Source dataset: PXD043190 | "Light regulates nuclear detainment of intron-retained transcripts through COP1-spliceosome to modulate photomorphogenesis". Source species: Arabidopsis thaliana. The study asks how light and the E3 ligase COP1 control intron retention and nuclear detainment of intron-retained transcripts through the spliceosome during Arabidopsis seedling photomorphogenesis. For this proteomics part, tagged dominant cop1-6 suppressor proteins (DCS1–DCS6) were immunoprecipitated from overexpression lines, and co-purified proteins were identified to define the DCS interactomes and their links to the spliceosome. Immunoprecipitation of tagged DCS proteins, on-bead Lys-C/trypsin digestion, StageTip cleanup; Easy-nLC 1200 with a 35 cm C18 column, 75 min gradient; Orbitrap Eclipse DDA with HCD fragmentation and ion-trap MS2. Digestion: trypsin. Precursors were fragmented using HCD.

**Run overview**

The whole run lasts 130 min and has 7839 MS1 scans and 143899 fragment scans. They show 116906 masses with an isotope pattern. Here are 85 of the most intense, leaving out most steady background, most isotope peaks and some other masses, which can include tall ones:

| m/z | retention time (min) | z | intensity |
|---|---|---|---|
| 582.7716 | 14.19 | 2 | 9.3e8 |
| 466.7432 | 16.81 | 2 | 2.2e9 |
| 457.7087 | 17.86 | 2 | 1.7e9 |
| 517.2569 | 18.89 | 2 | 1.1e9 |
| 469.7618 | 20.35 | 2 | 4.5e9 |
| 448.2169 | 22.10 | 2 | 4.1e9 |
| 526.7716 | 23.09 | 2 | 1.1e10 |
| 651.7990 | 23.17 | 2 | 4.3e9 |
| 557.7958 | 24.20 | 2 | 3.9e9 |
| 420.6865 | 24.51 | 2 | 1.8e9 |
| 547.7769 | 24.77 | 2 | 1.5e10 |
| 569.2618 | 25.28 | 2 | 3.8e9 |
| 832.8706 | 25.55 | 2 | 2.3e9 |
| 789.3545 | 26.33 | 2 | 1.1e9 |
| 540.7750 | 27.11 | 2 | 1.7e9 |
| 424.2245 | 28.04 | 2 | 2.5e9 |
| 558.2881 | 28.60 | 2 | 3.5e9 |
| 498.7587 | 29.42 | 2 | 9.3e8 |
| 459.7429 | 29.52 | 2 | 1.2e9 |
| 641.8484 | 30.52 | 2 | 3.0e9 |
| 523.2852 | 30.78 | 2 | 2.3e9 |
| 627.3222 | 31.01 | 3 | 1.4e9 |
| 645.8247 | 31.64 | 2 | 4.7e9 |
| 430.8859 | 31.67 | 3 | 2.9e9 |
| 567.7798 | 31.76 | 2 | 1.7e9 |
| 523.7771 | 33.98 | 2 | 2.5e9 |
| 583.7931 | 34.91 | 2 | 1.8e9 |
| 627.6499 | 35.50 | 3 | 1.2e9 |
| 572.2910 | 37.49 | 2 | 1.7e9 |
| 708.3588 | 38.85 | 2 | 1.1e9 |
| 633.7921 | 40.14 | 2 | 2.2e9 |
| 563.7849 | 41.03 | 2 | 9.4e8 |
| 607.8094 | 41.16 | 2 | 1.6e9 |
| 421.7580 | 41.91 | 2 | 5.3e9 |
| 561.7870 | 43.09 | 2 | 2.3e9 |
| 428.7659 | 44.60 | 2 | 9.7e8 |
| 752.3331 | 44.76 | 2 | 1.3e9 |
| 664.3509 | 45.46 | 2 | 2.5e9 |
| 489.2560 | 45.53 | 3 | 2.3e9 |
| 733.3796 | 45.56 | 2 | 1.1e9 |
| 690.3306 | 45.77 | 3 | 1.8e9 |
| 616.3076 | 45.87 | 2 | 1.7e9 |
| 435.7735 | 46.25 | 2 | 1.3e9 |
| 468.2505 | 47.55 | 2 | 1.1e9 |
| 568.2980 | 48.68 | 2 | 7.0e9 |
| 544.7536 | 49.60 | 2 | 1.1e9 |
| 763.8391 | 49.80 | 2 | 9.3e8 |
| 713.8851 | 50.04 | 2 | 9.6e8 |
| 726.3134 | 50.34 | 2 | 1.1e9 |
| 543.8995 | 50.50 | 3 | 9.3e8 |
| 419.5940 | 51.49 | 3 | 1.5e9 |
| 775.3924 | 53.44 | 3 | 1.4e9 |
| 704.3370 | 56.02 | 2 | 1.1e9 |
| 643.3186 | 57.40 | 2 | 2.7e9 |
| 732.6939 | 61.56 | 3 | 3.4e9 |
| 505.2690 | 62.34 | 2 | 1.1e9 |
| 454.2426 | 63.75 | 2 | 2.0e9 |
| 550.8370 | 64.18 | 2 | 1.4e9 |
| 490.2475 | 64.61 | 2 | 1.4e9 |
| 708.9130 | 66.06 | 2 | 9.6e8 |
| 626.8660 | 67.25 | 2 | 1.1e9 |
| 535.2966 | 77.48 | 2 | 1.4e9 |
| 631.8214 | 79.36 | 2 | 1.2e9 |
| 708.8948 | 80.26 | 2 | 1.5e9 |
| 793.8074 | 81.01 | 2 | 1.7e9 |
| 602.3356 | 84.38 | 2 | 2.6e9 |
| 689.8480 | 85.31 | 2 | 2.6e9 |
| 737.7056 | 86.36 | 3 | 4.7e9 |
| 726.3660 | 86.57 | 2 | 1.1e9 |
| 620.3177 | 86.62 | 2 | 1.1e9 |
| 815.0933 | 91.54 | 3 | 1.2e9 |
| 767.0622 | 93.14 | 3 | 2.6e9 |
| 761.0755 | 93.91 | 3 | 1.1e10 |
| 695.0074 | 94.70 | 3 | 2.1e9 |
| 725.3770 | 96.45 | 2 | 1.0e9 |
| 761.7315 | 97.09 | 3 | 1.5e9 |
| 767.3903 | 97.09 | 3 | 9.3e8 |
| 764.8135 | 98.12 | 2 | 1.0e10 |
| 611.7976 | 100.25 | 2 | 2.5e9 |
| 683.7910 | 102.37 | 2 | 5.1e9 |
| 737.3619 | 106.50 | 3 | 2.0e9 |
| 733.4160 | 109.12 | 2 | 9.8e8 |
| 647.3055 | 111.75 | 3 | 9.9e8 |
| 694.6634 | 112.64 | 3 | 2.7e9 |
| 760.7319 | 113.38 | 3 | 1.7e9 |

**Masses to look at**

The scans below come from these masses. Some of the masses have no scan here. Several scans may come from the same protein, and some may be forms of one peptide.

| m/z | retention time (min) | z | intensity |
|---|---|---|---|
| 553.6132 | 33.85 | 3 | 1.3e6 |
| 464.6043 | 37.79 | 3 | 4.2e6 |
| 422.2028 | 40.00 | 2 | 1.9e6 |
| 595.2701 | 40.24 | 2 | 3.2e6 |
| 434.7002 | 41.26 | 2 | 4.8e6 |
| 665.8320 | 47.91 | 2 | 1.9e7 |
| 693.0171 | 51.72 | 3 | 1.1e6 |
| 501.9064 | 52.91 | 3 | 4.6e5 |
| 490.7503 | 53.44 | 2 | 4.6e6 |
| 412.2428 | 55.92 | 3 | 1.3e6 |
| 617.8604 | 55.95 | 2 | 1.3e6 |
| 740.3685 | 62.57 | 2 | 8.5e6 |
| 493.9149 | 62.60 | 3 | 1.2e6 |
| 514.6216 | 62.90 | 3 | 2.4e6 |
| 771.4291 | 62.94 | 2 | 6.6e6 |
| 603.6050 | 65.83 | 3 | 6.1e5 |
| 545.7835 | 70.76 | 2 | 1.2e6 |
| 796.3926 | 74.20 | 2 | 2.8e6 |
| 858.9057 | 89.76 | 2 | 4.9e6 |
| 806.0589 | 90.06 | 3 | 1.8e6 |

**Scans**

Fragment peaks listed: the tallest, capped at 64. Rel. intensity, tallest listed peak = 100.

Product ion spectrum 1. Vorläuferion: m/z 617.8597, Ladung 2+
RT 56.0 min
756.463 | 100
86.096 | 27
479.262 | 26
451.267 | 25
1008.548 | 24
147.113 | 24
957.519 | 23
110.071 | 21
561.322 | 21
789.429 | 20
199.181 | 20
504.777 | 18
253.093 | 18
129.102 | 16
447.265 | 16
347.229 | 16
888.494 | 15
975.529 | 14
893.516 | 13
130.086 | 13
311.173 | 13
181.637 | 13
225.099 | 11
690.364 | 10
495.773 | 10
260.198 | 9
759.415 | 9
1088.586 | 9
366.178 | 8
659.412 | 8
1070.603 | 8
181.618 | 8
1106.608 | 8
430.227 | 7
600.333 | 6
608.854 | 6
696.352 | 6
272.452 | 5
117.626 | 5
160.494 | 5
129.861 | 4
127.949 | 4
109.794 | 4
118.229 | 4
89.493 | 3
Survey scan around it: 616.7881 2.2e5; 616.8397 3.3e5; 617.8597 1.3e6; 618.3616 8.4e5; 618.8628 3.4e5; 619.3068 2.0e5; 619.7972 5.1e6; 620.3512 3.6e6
Interpretation: LLDHPNVVSLK
Posterior probability: 99%
Protein: Shaggy-related protein kinase alpha (ASK1, P43288) (or a close relative)
Annotated peaks: y1 at 147.113, y2 at 260.198, y3 at 347.229, y6 at 659.412, y7 at 756.463, y8 at 893.516, y8++ at 447.265, y9 at 1008.548, y9++ at 504.777, y10++ at 561.322, b4 at 479.262, b6 at 690.364, b7 at 789.429, b8 at 888.494, b9 at 975.529, y1-H2O at 129.102, y1-NH3 at 130.086, y9-H2O++ at 495.773, b9-H2O at 957.519, b10-H2O at 1070.603, a2 at 199.181, a4 at 451.267, precursor-H2O++ at 608.854, internal DH-CO at 225.099, internal DH at 253.093, internal PNV at 311.173, internal LDH at 366.178, imm(L/I) at 86.096, imm(H) at 110.071

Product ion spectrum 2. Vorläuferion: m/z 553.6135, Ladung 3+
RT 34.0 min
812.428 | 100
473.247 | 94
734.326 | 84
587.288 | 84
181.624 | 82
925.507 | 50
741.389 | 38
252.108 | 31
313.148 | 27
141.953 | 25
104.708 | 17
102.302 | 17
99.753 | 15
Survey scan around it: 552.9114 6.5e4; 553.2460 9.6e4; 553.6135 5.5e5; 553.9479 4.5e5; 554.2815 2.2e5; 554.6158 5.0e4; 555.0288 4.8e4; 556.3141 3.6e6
Interpretation: RPITADSALM(+15.99)NPNSR
Posterior probability: 90%
Protein: Clathrin heavy chain 1 (CHC1, Q0WNJ6)
Annotated peaks: y4 at 473.247, y5 at 587.288, y6 at 734.326, b7 at 741.389, b8 at 812.428, b9 at 925.507

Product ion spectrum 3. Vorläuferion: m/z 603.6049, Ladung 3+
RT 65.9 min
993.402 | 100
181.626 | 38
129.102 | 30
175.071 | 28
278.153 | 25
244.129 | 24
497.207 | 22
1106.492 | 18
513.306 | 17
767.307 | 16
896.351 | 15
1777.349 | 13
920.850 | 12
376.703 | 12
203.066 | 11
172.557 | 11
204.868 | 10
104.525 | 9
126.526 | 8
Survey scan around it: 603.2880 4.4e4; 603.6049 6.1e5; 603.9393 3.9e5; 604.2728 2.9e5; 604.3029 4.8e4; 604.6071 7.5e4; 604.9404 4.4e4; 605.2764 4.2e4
Interpretation: DSTGVDKLPEEMNDMK
Posterior probability: 90%
Protein: Shaggy-related protein kinase alpha (ASK1, P43288)
Annotated peaks: y2 at 278.153, y6 at 767.307, y7 at 896.351, y8 at 993.402, y8++ at 497.207, y9 at 1106.492, b2 at 203.066, y1-H2O at 129.102, a2 at 175.071, internal DK at 244.129

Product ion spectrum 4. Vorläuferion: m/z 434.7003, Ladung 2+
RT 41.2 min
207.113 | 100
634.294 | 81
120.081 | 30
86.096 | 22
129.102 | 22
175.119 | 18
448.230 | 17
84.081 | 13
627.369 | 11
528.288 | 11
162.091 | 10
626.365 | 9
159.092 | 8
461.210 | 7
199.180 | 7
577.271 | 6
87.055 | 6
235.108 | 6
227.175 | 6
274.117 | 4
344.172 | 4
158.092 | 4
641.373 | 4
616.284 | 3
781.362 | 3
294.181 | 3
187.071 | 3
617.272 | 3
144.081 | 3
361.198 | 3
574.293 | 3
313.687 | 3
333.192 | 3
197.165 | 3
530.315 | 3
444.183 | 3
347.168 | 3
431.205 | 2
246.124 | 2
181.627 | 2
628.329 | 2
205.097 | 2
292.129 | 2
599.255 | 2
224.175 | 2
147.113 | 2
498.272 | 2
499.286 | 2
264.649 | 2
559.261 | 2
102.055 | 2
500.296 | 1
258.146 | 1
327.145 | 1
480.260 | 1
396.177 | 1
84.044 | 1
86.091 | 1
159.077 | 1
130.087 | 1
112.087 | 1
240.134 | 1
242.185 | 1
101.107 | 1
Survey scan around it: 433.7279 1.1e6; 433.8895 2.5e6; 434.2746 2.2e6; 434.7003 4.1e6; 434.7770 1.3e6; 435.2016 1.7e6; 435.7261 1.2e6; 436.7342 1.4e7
Interpretation: SFGESWR
Posterior probability: 99%
Protein: VAMP-like protein YKT61 (YKT61, Q9ZRD6)
Annotated peaks: y1 at 175.119, y2 at 361.198, y3 at 448.230, y4 at 577.271, y5 at 634.294, y6 at 781.362, b2 at 235.108, b3 at 292.129, y1-NH3 at 158.092, y2-NH3 at 344.172, y3-NH3 at 431.205, y4-H2O at 559.261, y5-H2O at 616.284, y5-NH3 at 617.272, b3-H2O at 274.117, a2 at 207.113, internal GE-CO at 159.077, internal GE at 187.071, internal FG at 205.097, imm(E-H2O) at 84.044, imm(E) at 102.055, imm(R-NH3) at 112.087, imm(F) at 120.081, imm(W) at 159.092

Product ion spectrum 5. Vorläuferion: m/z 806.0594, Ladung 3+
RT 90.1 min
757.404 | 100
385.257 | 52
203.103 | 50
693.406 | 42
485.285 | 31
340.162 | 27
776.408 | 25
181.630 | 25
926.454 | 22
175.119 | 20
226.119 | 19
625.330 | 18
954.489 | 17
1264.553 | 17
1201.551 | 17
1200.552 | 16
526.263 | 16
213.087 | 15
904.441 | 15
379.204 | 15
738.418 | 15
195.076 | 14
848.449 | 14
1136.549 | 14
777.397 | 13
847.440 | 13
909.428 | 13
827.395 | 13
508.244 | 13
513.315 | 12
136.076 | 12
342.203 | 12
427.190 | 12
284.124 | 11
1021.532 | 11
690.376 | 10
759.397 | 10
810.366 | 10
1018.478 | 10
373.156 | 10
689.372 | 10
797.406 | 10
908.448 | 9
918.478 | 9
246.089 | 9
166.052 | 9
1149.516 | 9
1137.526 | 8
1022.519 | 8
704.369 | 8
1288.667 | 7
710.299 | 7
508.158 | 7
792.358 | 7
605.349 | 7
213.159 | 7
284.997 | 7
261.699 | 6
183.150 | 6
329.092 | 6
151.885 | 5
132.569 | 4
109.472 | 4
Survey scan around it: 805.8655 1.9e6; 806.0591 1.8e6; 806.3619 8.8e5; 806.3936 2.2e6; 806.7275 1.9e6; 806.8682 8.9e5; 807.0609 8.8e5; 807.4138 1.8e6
Interpretation: ETAPQNSVVIIDMNM(+15.99)PM(+15.99)QPLR
Posterior probability: 99%
Protein: Clathrin heavy chain 1 (CHC1, Q0WNJ6)
Annotated peaks: y1 at 175.119, y3 at 385.257, y4 at 513.315, y6 at 757.404, y6++ at 379.204, y7 at 904.441, y8 at 1018.478, y9 at 1149.516, y10 at 1264.553, b8 at 827.395, b9 at 926.454, y6-CH4SO at 693.406, y8-CH4SO at 954.489, y10-CH4SO at 1200.552, b2-H2O at 213.087, b3-H2O at 284.124, b8-NH3 at 810.366, b9-H2O at 908.448, b9-NH3 at 909.428, b10-H2O at 1021.532, b10-NH3 at 1022.519, a2 at 203.103, internal VI at 213.159, internal PQ at 226.119, internal MN at 246.089, internal PQN at 340.162, internal IID at 342.203, internal PM(+15.99)Q at 373.156, internal PQNSV at 526.263, internal PQNSVV at 625.330, y10-CH4SO M+1 at 1201.551

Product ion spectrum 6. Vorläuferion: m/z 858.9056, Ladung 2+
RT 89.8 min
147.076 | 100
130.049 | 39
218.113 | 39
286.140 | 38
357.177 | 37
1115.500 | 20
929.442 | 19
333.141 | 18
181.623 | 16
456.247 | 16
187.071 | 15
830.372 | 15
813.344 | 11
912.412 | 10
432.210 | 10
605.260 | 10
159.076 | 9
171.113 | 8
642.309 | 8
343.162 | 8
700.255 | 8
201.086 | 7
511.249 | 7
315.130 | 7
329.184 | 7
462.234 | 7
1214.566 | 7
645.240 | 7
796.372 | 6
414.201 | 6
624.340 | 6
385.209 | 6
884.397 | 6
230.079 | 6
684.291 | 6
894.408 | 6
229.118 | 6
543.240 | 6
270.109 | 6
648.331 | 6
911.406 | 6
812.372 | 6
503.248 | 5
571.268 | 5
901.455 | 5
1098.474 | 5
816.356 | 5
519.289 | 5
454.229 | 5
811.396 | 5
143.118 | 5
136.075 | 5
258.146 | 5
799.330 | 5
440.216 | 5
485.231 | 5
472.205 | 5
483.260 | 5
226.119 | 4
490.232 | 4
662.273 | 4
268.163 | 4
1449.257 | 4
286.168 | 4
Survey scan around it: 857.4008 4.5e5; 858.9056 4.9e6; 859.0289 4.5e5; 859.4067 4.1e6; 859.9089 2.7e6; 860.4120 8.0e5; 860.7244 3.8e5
Interpretation: LDNFDGPAVGEVAVDAQ
Posterior probability: 99%
Protein: Clathrin heavy chain 1 (CHC1, Q0WNJ6)
Annotated peaks: y1 at 147.076, y2 at 218.113, y3 at 333.141, y4 at 432.210, y5 at 503.248, b2 at 229.118, b3 at 343.162, b4 at 490.232, b5 at 605.260, b6 at 662.273, b8 at 830.372, b9 at 929.442, b11 at 1115.500, b12 at 1214.566, y1-NH3 at 130.049, y2-NH3 at 201.086, y3-H2O at 315.130, y4-H2O at 414.201, y5-H2O at 485.231, b6-NH3 at 645.240, b8-H2O at 812.372, b8-NH3 at 813.344, b9-NH3 at 912.412, b11-NH3 at 1098.474, a4 at 462.234, internal AV-CO at 143.118, internal GE-CO at 159.076, internal AV at 171.113, internal GE at 187.071, internal GPA at 226.119, internal DN at 230.079, internal PAV at 268.163, internal DGP at 270.109, internal VGE at 286.140, internal AVGE at 357.177, internal VGEV at 385.209, internal PAVGE at 454.229

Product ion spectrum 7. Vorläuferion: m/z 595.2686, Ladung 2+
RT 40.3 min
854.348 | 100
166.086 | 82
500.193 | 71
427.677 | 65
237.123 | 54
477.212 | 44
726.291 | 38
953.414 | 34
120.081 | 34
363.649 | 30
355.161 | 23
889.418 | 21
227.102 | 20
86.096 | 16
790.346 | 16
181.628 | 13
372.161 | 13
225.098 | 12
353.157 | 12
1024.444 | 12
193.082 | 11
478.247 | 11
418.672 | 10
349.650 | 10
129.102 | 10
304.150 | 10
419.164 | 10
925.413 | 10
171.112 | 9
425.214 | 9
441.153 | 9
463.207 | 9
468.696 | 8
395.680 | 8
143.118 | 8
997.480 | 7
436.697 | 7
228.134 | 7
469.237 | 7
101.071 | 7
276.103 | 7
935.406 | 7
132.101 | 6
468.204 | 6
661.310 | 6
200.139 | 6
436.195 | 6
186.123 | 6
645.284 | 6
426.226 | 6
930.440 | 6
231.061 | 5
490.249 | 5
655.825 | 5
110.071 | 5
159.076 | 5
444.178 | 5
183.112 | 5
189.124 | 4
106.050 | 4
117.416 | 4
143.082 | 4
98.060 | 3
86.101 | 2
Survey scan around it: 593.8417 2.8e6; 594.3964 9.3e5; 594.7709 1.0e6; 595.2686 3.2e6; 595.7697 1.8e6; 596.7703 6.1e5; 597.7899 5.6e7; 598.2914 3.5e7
Interpretation: SHQM(+15.99)PEQVAF
Posterior probability: 99%
Protein: Clathrin heavy chain 1 (CHC1, Q0WNJ6)
Annotated peaks: y1 at 166.086, y2 at 237.123, b2 at 225.098, b3 at 353.157, b4 at 500.193, b6 at 726.291, b6++ at 363.649, b7 at 854.348, b7++ at 427.677, b8 at 953.414, b8++ at 477.212, b9 at 1024.444, b4-CH4SO at 436.195, b7-CH4SO at 790.346, b7-H2O++ at 418.672, b7-NH3++ at 419.164, b8-CH4SO at 889.418, b8-H2O at 935.406, b8-H2O++ at 468.204, b8-NH3++ at 468.696, internal VA-CO at 143.118, internal VA at 171.112, internal QV-CO at 200.139, internal PE at 227.102, internal QV at 228.134, internal QM(+15.99) at 276.103, internal PEQ at 355.161, imm(Q) at 101.071, imm(H) at 110.071, imm(F) at 120.081

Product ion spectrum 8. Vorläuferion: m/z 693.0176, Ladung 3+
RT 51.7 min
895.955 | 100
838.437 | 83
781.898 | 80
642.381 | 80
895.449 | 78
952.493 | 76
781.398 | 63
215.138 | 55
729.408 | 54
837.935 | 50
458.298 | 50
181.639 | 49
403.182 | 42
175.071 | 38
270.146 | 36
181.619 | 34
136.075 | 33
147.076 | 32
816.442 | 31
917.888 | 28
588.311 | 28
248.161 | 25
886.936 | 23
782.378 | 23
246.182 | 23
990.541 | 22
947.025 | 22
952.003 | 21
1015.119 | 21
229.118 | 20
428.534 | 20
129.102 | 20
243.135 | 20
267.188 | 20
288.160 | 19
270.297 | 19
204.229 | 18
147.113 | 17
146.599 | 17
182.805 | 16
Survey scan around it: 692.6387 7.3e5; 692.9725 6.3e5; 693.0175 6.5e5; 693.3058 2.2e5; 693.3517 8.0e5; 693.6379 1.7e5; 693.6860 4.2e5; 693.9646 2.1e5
Interpretation: SSLDLGRPSSSSSSSPSPLTK
Posterior probability: 99%
Protein: Vacuolar protein sorting-associated protein 54, chloroplastic (VPS54, F4JT76)
Annotated peaks: y1 at 147.113, y2 at 248.161, y4 at 458.298, y6 at 642.381, y7 at 729.408, y8 at 816.442, y16++ at 781.398, y17++ at 837.935, y18++ at 895.449, y19++ at 952.003, b2 at 175.071, b3 at 288.160, b4 at 403.182, y1-H2O at 129.102, y18-NH3++ at 886.936, b3-H2O at 270.146, a2 at 147.076, internal LT at 215.138, internal LD at 229.118, y16++ M+1 at 781.898, y17++ M+1 at 838.437, y18++ M+1 at 895.955

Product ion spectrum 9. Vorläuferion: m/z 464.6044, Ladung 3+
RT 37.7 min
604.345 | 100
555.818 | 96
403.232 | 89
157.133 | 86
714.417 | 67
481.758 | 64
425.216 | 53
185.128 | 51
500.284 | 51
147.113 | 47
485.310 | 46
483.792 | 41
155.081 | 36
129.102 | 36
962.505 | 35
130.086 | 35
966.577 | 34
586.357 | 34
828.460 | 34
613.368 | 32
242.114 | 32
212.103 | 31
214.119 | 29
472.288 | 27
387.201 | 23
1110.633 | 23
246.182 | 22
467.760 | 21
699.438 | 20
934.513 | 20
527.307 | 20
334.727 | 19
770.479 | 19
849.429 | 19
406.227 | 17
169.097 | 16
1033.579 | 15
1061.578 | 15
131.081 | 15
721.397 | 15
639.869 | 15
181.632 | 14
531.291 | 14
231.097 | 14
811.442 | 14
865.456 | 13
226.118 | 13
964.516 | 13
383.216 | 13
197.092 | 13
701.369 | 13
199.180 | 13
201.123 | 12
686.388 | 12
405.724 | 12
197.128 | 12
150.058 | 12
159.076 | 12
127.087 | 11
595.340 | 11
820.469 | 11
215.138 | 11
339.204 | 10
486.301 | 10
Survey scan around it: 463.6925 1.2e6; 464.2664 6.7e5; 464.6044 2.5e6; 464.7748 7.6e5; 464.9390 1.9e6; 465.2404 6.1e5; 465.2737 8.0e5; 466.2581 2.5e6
Interpretation: IAPGSPERPQLVK
Posterior probability: 99%
Protein: Clathrin heavy chain 1 (CHC1, Q0WNJ6)
Annotated peaks: y1 at 147.113, y2 at 246.182, y8 at 966.577, y8++ at 483.792, y9++ at 527.307, y10 at 1110.633, y10++ at 555.818, y11++ at 604.345, y11+++ at 403.232, y12++ at 639.869, b2 at 185.128, b4 at 339.204, y1-H2O at 129.102, y1-NH3 at 130.086, y11-H2O++ at 595.340, a2 at 157.133, internal APG at 226.118, internal PGS at 242.114, internal PERPQL at 721.397

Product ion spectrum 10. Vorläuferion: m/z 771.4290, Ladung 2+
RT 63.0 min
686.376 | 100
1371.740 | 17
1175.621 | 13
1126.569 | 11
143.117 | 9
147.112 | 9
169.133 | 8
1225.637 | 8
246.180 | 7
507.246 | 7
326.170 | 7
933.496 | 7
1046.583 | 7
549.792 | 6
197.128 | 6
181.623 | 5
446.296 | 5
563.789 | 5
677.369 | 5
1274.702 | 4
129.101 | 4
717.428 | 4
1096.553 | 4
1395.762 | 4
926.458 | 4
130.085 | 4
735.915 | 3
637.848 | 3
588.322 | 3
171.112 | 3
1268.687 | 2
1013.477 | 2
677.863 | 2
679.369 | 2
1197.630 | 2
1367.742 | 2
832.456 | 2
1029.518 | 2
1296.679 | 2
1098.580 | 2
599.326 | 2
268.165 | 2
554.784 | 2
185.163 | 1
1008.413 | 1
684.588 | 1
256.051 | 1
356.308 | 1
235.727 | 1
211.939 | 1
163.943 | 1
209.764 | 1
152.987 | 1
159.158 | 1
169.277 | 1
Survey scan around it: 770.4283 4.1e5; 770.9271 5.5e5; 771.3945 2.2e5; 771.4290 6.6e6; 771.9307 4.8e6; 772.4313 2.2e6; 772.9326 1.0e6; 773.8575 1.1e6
Interpretation: AVPVELTDRDSLVK
Posterior probability: 99%
Protein: T-complex protein 1 subunit delta (CCT4, Q9LV21)
Annotated peaks: y1 at 147.112, y2 at 246.180, y4 at 446.296, y6 at 717.428, y7 at 832.456, y8 at 933.496, y9 at 1046.583, y10 at 1175.621, y10++ at 588.322, y11 at 1274.702, y11++ at 637.848, y12 at 1371.740, y12++ at 686.376, y13++ at 735.915, b2 at 171.112, b3 at 268.165, b10 at 1096.553, b12 at 1296.679, b13 at 1395.762, y1-H2O at 129.101, y1-NH3 at 130.085, y12-H2O++ at 677.369, y12-NH3++ at 677.863, a2 at 143.117, a12 at 1268.687, a13 at 1367.742, internal VP-CO at 169.133, internal VP at 197.128, internal PVE at 326.170

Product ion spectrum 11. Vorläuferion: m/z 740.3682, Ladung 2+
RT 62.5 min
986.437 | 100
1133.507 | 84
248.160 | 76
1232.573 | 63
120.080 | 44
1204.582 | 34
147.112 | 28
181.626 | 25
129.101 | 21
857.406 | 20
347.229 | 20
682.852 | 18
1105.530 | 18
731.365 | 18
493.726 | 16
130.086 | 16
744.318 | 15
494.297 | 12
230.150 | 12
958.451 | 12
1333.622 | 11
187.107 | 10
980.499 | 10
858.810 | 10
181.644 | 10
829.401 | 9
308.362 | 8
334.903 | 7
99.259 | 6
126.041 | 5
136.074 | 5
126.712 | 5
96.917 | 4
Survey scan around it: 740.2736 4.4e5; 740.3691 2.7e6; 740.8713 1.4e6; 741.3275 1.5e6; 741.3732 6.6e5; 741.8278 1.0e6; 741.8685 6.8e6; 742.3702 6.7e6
Interpretation: DVERDEIEFVTK
Posterior probability: 99%
Protein: T-complex protein 1 subunit delta (CCT4, Q9LV21)
Annotated peaks: y1 at 147.112, y2 at 248.160, y3 at 347.229, y4 at 494.297, y8 at 980.499, y11++ at 682.852, b6 at 744.318, b7 at 857.406, b8 at 986.437, b8++ at 493.726, b9 at 1133.507, b10 at 1232.573, b11 at 1333.622, y1-H2O at 129.101, y1-NH3 at 130.086, y2-H2O at 230.150, a2 at 187.107, a7 at 829.401, a8 at 958.451, a10 at 1204.582, precursor-H2O++ at 731.365, imm(F) at 120.080

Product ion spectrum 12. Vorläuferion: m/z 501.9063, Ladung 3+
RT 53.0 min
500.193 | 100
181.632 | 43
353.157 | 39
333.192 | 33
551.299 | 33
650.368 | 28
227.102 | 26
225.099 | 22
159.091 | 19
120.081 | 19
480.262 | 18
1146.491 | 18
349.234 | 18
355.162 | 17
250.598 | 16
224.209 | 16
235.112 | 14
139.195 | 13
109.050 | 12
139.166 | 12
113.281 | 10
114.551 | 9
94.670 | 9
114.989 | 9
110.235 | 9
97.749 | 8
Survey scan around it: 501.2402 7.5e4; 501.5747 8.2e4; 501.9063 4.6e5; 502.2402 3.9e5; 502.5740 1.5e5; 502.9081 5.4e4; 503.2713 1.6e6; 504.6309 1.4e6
Relative to scan 7, the neutral mass is about 314.17 Da heavier. The peaks in common include that scan's b2, b3 and b4. Shifted by that mass: that scan's y1 to 480.262 (y3 here), y2 to 551.299 (y4 here).
Interpretation: SHQM(+15.99)PEQVAFWK
Posterior probability: 99%
Protein: Clathrin heavy chain 1 (CHC1, Q0WNJ6)
Annotated peaks: y2 at 333.192, y3 at 480.262, y4 at 551.299, y5 at 650.368, b2 at 225.099, b3 at 353.157, b4 at 500.193, b4++ at 250.598, internal PE at 227.102, internal PEQ at 355.162, imm(F) at 120.081, imm(W) at 159.091

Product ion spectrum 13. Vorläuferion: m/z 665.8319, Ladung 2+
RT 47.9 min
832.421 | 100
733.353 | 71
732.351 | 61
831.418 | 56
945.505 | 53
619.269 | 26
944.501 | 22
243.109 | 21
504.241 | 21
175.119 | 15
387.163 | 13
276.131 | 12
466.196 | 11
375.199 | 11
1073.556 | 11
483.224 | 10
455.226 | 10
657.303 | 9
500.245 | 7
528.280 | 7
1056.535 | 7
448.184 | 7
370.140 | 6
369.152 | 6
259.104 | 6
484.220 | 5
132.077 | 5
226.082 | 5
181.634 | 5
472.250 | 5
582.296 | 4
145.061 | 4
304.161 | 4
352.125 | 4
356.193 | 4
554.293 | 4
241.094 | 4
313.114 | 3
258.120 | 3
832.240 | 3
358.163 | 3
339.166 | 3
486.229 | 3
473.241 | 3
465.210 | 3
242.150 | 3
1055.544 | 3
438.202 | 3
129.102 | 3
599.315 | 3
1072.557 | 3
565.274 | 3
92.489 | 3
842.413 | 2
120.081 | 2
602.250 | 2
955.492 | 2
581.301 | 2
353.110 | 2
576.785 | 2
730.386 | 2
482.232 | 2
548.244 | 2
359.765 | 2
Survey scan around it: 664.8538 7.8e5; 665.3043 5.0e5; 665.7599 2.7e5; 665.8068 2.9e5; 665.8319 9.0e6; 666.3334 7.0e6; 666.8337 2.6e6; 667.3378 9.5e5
Interpretation: GSNQLVLDEAER
Posterior probability: 99%
Protein: T-complex protein 1 subunit delta (CCT4, Q9LV21)
Annotated peaks: y1 at 175.119, y2 at 304.161, y3 at 375.199, y4 at 504.241, y5 at 619.269, y6 at 732.351, y7 at 831.418, y8 at 944.501, y9 at 1072.557, b2 at 145.061, b3 at 259.104, b4 at 387.163, b5 at 500.245, b6 at 599.315, y4-H2O at 486.229, y6-NH3++ at 358.163, y9-NH3 at 1055.544, b3-H2O at 241.094, b4-H2O at 369.152, b4-NH3 at 370.140, b5-H2O at 482.232, b5-NH3 at 483.224, b6-H2O at 581.301, a5 at 472.250, internal QL at 242.150, internal NQ at 243.109, internal NQL at 356.193

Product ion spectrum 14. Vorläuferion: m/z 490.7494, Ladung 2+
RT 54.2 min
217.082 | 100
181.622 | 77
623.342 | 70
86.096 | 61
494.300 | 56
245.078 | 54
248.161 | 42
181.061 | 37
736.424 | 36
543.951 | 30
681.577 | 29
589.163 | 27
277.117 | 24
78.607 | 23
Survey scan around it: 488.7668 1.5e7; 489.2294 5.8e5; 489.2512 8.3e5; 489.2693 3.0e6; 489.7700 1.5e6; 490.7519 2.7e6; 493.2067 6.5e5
Compared with scan 11, the neutral mass is about 499.24 Da lighter. Recurring here: scan 11's y2 and y4. Moved by the same mass: that scan's b6 to 245.078 (b2 here).
Interpretation: DEIEFVTK
Posterior probability: 99%
Protein: T-complex protein 1 subunit delta (CCT4, Q9LV21)
Annotated peaks: y2 at 248.161, y4 at 494.300, y5 at 623.342, y6 at 736.424, b2 at 245.078, a2 at 217.082, internal EF at 277.117, imm(L/I) at 86.096

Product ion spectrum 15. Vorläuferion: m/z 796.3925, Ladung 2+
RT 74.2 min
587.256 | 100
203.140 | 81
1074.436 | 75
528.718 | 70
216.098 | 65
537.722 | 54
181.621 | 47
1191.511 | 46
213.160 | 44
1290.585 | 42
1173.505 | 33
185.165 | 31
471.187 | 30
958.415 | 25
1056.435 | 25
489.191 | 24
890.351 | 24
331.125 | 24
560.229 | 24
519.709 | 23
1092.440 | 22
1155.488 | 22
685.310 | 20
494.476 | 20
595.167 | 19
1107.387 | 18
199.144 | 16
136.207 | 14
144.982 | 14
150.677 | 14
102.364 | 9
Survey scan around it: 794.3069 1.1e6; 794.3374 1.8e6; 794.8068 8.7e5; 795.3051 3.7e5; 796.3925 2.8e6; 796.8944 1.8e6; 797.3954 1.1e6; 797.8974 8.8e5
Interpretation: SQDSAAGDGTTTVVVIA
Posterior probability: 99%
Protein: T-complex protein 1 subunit delta (CCT4, Q9LV21)
Annotated peaks: y2 at 203.140, b2 at 216.098, b3 at 331.125, b5 at 489.191, b6 at 560.229, b10 at 890.351, b12 at 1092.440, b13 at 1191.511, b14 at 1290.585, b5-H2O at 471.187, b12-H2O at 1074.436, b13-H2O at 1173.505, internal VI-CO at 185.165, internal VV at 199.144, internal VI at 213.160

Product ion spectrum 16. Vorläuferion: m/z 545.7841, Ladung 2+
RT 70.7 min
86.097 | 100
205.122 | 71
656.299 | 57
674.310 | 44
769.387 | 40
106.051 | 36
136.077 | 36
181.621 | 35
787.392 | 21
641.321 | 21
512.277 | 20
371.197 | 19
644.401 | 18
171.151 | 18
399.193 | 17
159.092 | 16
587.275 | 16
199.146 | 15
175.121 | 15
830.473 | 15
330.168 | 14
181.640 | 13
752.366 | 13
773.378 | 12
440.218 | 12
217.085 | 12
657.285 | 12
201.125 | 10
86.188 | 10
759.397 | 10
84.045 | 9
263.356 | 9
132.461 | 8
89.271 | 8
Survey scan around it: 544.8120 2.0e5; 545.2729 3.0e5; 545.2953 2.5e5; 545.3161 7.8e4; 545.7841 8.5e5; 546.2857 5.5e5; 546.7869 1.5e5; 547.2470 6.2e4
Interpretation: TDIEQSIVVS
Posterior probability: 99%
Protein: T-complex protein 1 subunit delta (CCT4, Q9LV21)
Annotated peaks: y1 at 106.051, y2 at 205.122, b2 at 217.085, b3 at 330.168, b5 at 587.275, b6 at 674.310, b7 at 787.392, b6-H2O at 656.299, b6-NH3 at 657.285, b7-H2O at 769.387, a7 at 759.397, internal VV-CO at 171.151, internal VV at 199.146, internal SI at 201.125, internal IEQ at 371.197, imm(E-H2O) at 84.045, imm(L/I) at 86.097

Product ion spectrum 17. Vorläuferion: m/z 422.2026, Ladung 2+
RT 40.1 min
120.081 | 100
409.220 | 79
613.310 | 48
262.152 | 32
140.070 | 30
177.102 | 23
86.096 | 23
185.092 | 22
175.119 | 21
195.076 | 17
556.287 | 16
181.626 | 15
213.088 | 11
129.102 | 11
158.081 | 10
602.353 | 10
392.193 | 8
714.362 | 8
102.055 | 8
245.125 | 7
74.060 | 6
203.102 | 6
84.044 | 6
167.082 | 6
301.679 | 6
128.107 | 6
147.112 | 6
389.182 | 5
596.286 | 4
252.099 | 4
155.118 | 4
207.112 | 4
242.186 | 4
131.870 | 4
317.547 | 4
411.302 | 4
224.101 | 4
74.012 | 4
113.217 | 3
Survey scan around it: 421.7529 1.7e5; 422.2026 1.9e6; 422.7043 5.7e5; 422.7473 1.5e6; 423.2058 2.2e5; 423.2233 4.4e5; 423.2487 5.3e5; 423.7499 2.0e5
Interpretation: ETGFFSR
Posterior probability: 99%
Protein: DEAD-box ATP-dependent RNA helicase 50 (RH50, Q8GUG7)
Annotated peaks: y1 at 175.119, y2 at 262.152, y3 at 409.220, y4 at 556.287, y5 at 613.310, y6 at 714.362, y2-NH3 at 245.125, y3-NH3 at 392.193, y5-NH3 at 596.286, b2-H2O at 213.088, a1 at 102.055, a2 at 203.102, imm(T) at 74.060, imm(E-H2O) at 84.044, imm(F) at 120.081

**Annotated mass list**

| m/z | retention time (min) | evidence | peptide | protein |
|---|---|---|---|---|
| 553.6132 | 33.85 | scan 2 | RPITADSALM(+15.99)NPNSR | CHC1 |
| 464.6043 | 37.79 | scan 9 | IAPGSPERPQLVK | CHC1 |
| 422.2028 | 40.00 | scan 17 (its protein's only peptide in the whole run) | ETGFFSR | RH50 (rests on one peptide) |
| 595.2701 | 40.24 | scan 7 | SHQM(+15.99)PEQVAF | CHC1 |
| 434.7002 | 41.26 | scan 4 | SFGESWR | YKT61 |
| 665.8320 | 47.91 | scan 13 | GSNQLVLDEAER | CCT4 |
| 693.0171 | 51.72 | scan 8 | SSLDLGRPSSSSSSSPSPLTK | VPS54 |
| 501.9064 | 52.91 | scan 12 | SHQM(+15.99)PEQVAFWK | CHC1 |
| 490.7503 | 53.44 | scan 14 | DEIEFVTK | CCT4 |
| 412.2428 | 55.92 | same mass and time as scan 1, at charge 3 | LLDHPNVVSLK | ASK1 (or a close relative) |
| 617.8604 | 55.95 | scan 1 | LLDHPNVVSLK | ASK1 (or a close relative) |
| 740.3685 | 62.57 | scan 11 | DVERDEIEFVTK | CCT4 |
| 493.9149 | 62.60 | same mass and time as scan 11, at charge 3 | DVERDEIEFVTK | CCT4 |
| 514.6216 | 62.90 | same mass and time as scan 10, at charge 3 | AVPVELTDRDSLVK | CCT4 |
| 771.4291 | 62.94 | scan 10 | AVPVELTDRDSLVK | CCT4 |
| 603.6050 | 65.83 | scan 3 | DSTGVDKLPEEMNDMK | ASK1 |
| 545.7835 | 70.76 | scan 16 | TDIEQSIVVS | CCT4 |
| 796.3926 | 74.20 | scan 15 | SQDSAAGDGTTTVVVIA | CCT4 |
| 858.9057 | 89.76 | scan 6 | LDNFDGPAVGEVAVDAQ | CHC1 |
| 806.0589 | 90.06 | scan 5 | ETAPQNSVVIIDMNM(+15.99)PM(+15.99)QPLR | CHC1 |

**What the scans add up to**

- Scans 1 and 3: 2 peptides of Shaggy-related protein kinase alpha (ASK1, P43288). These scans cover residues 14-29 and 116-126 of its 405 residues. 1 of the peptides could also come from a close relative.
- Scans 2, 5, 6, 7, 9 and 12: 6 peptides of Clathrin heavy chain 1 (CHC1, Q0WNJ6). These scans cover residues 43-78, 107-118, 176-188 and 1061-1077 of its 1705 residues.
- Scans 10, 11, 13, 14, 15 and 16: 6 peptides of T-complex protein 1 subunit delta (CCT4, Q9LV21). These scans cover residues 93-109, 148-161, 256-265, 325-336 and 389-400 of its 536 residues.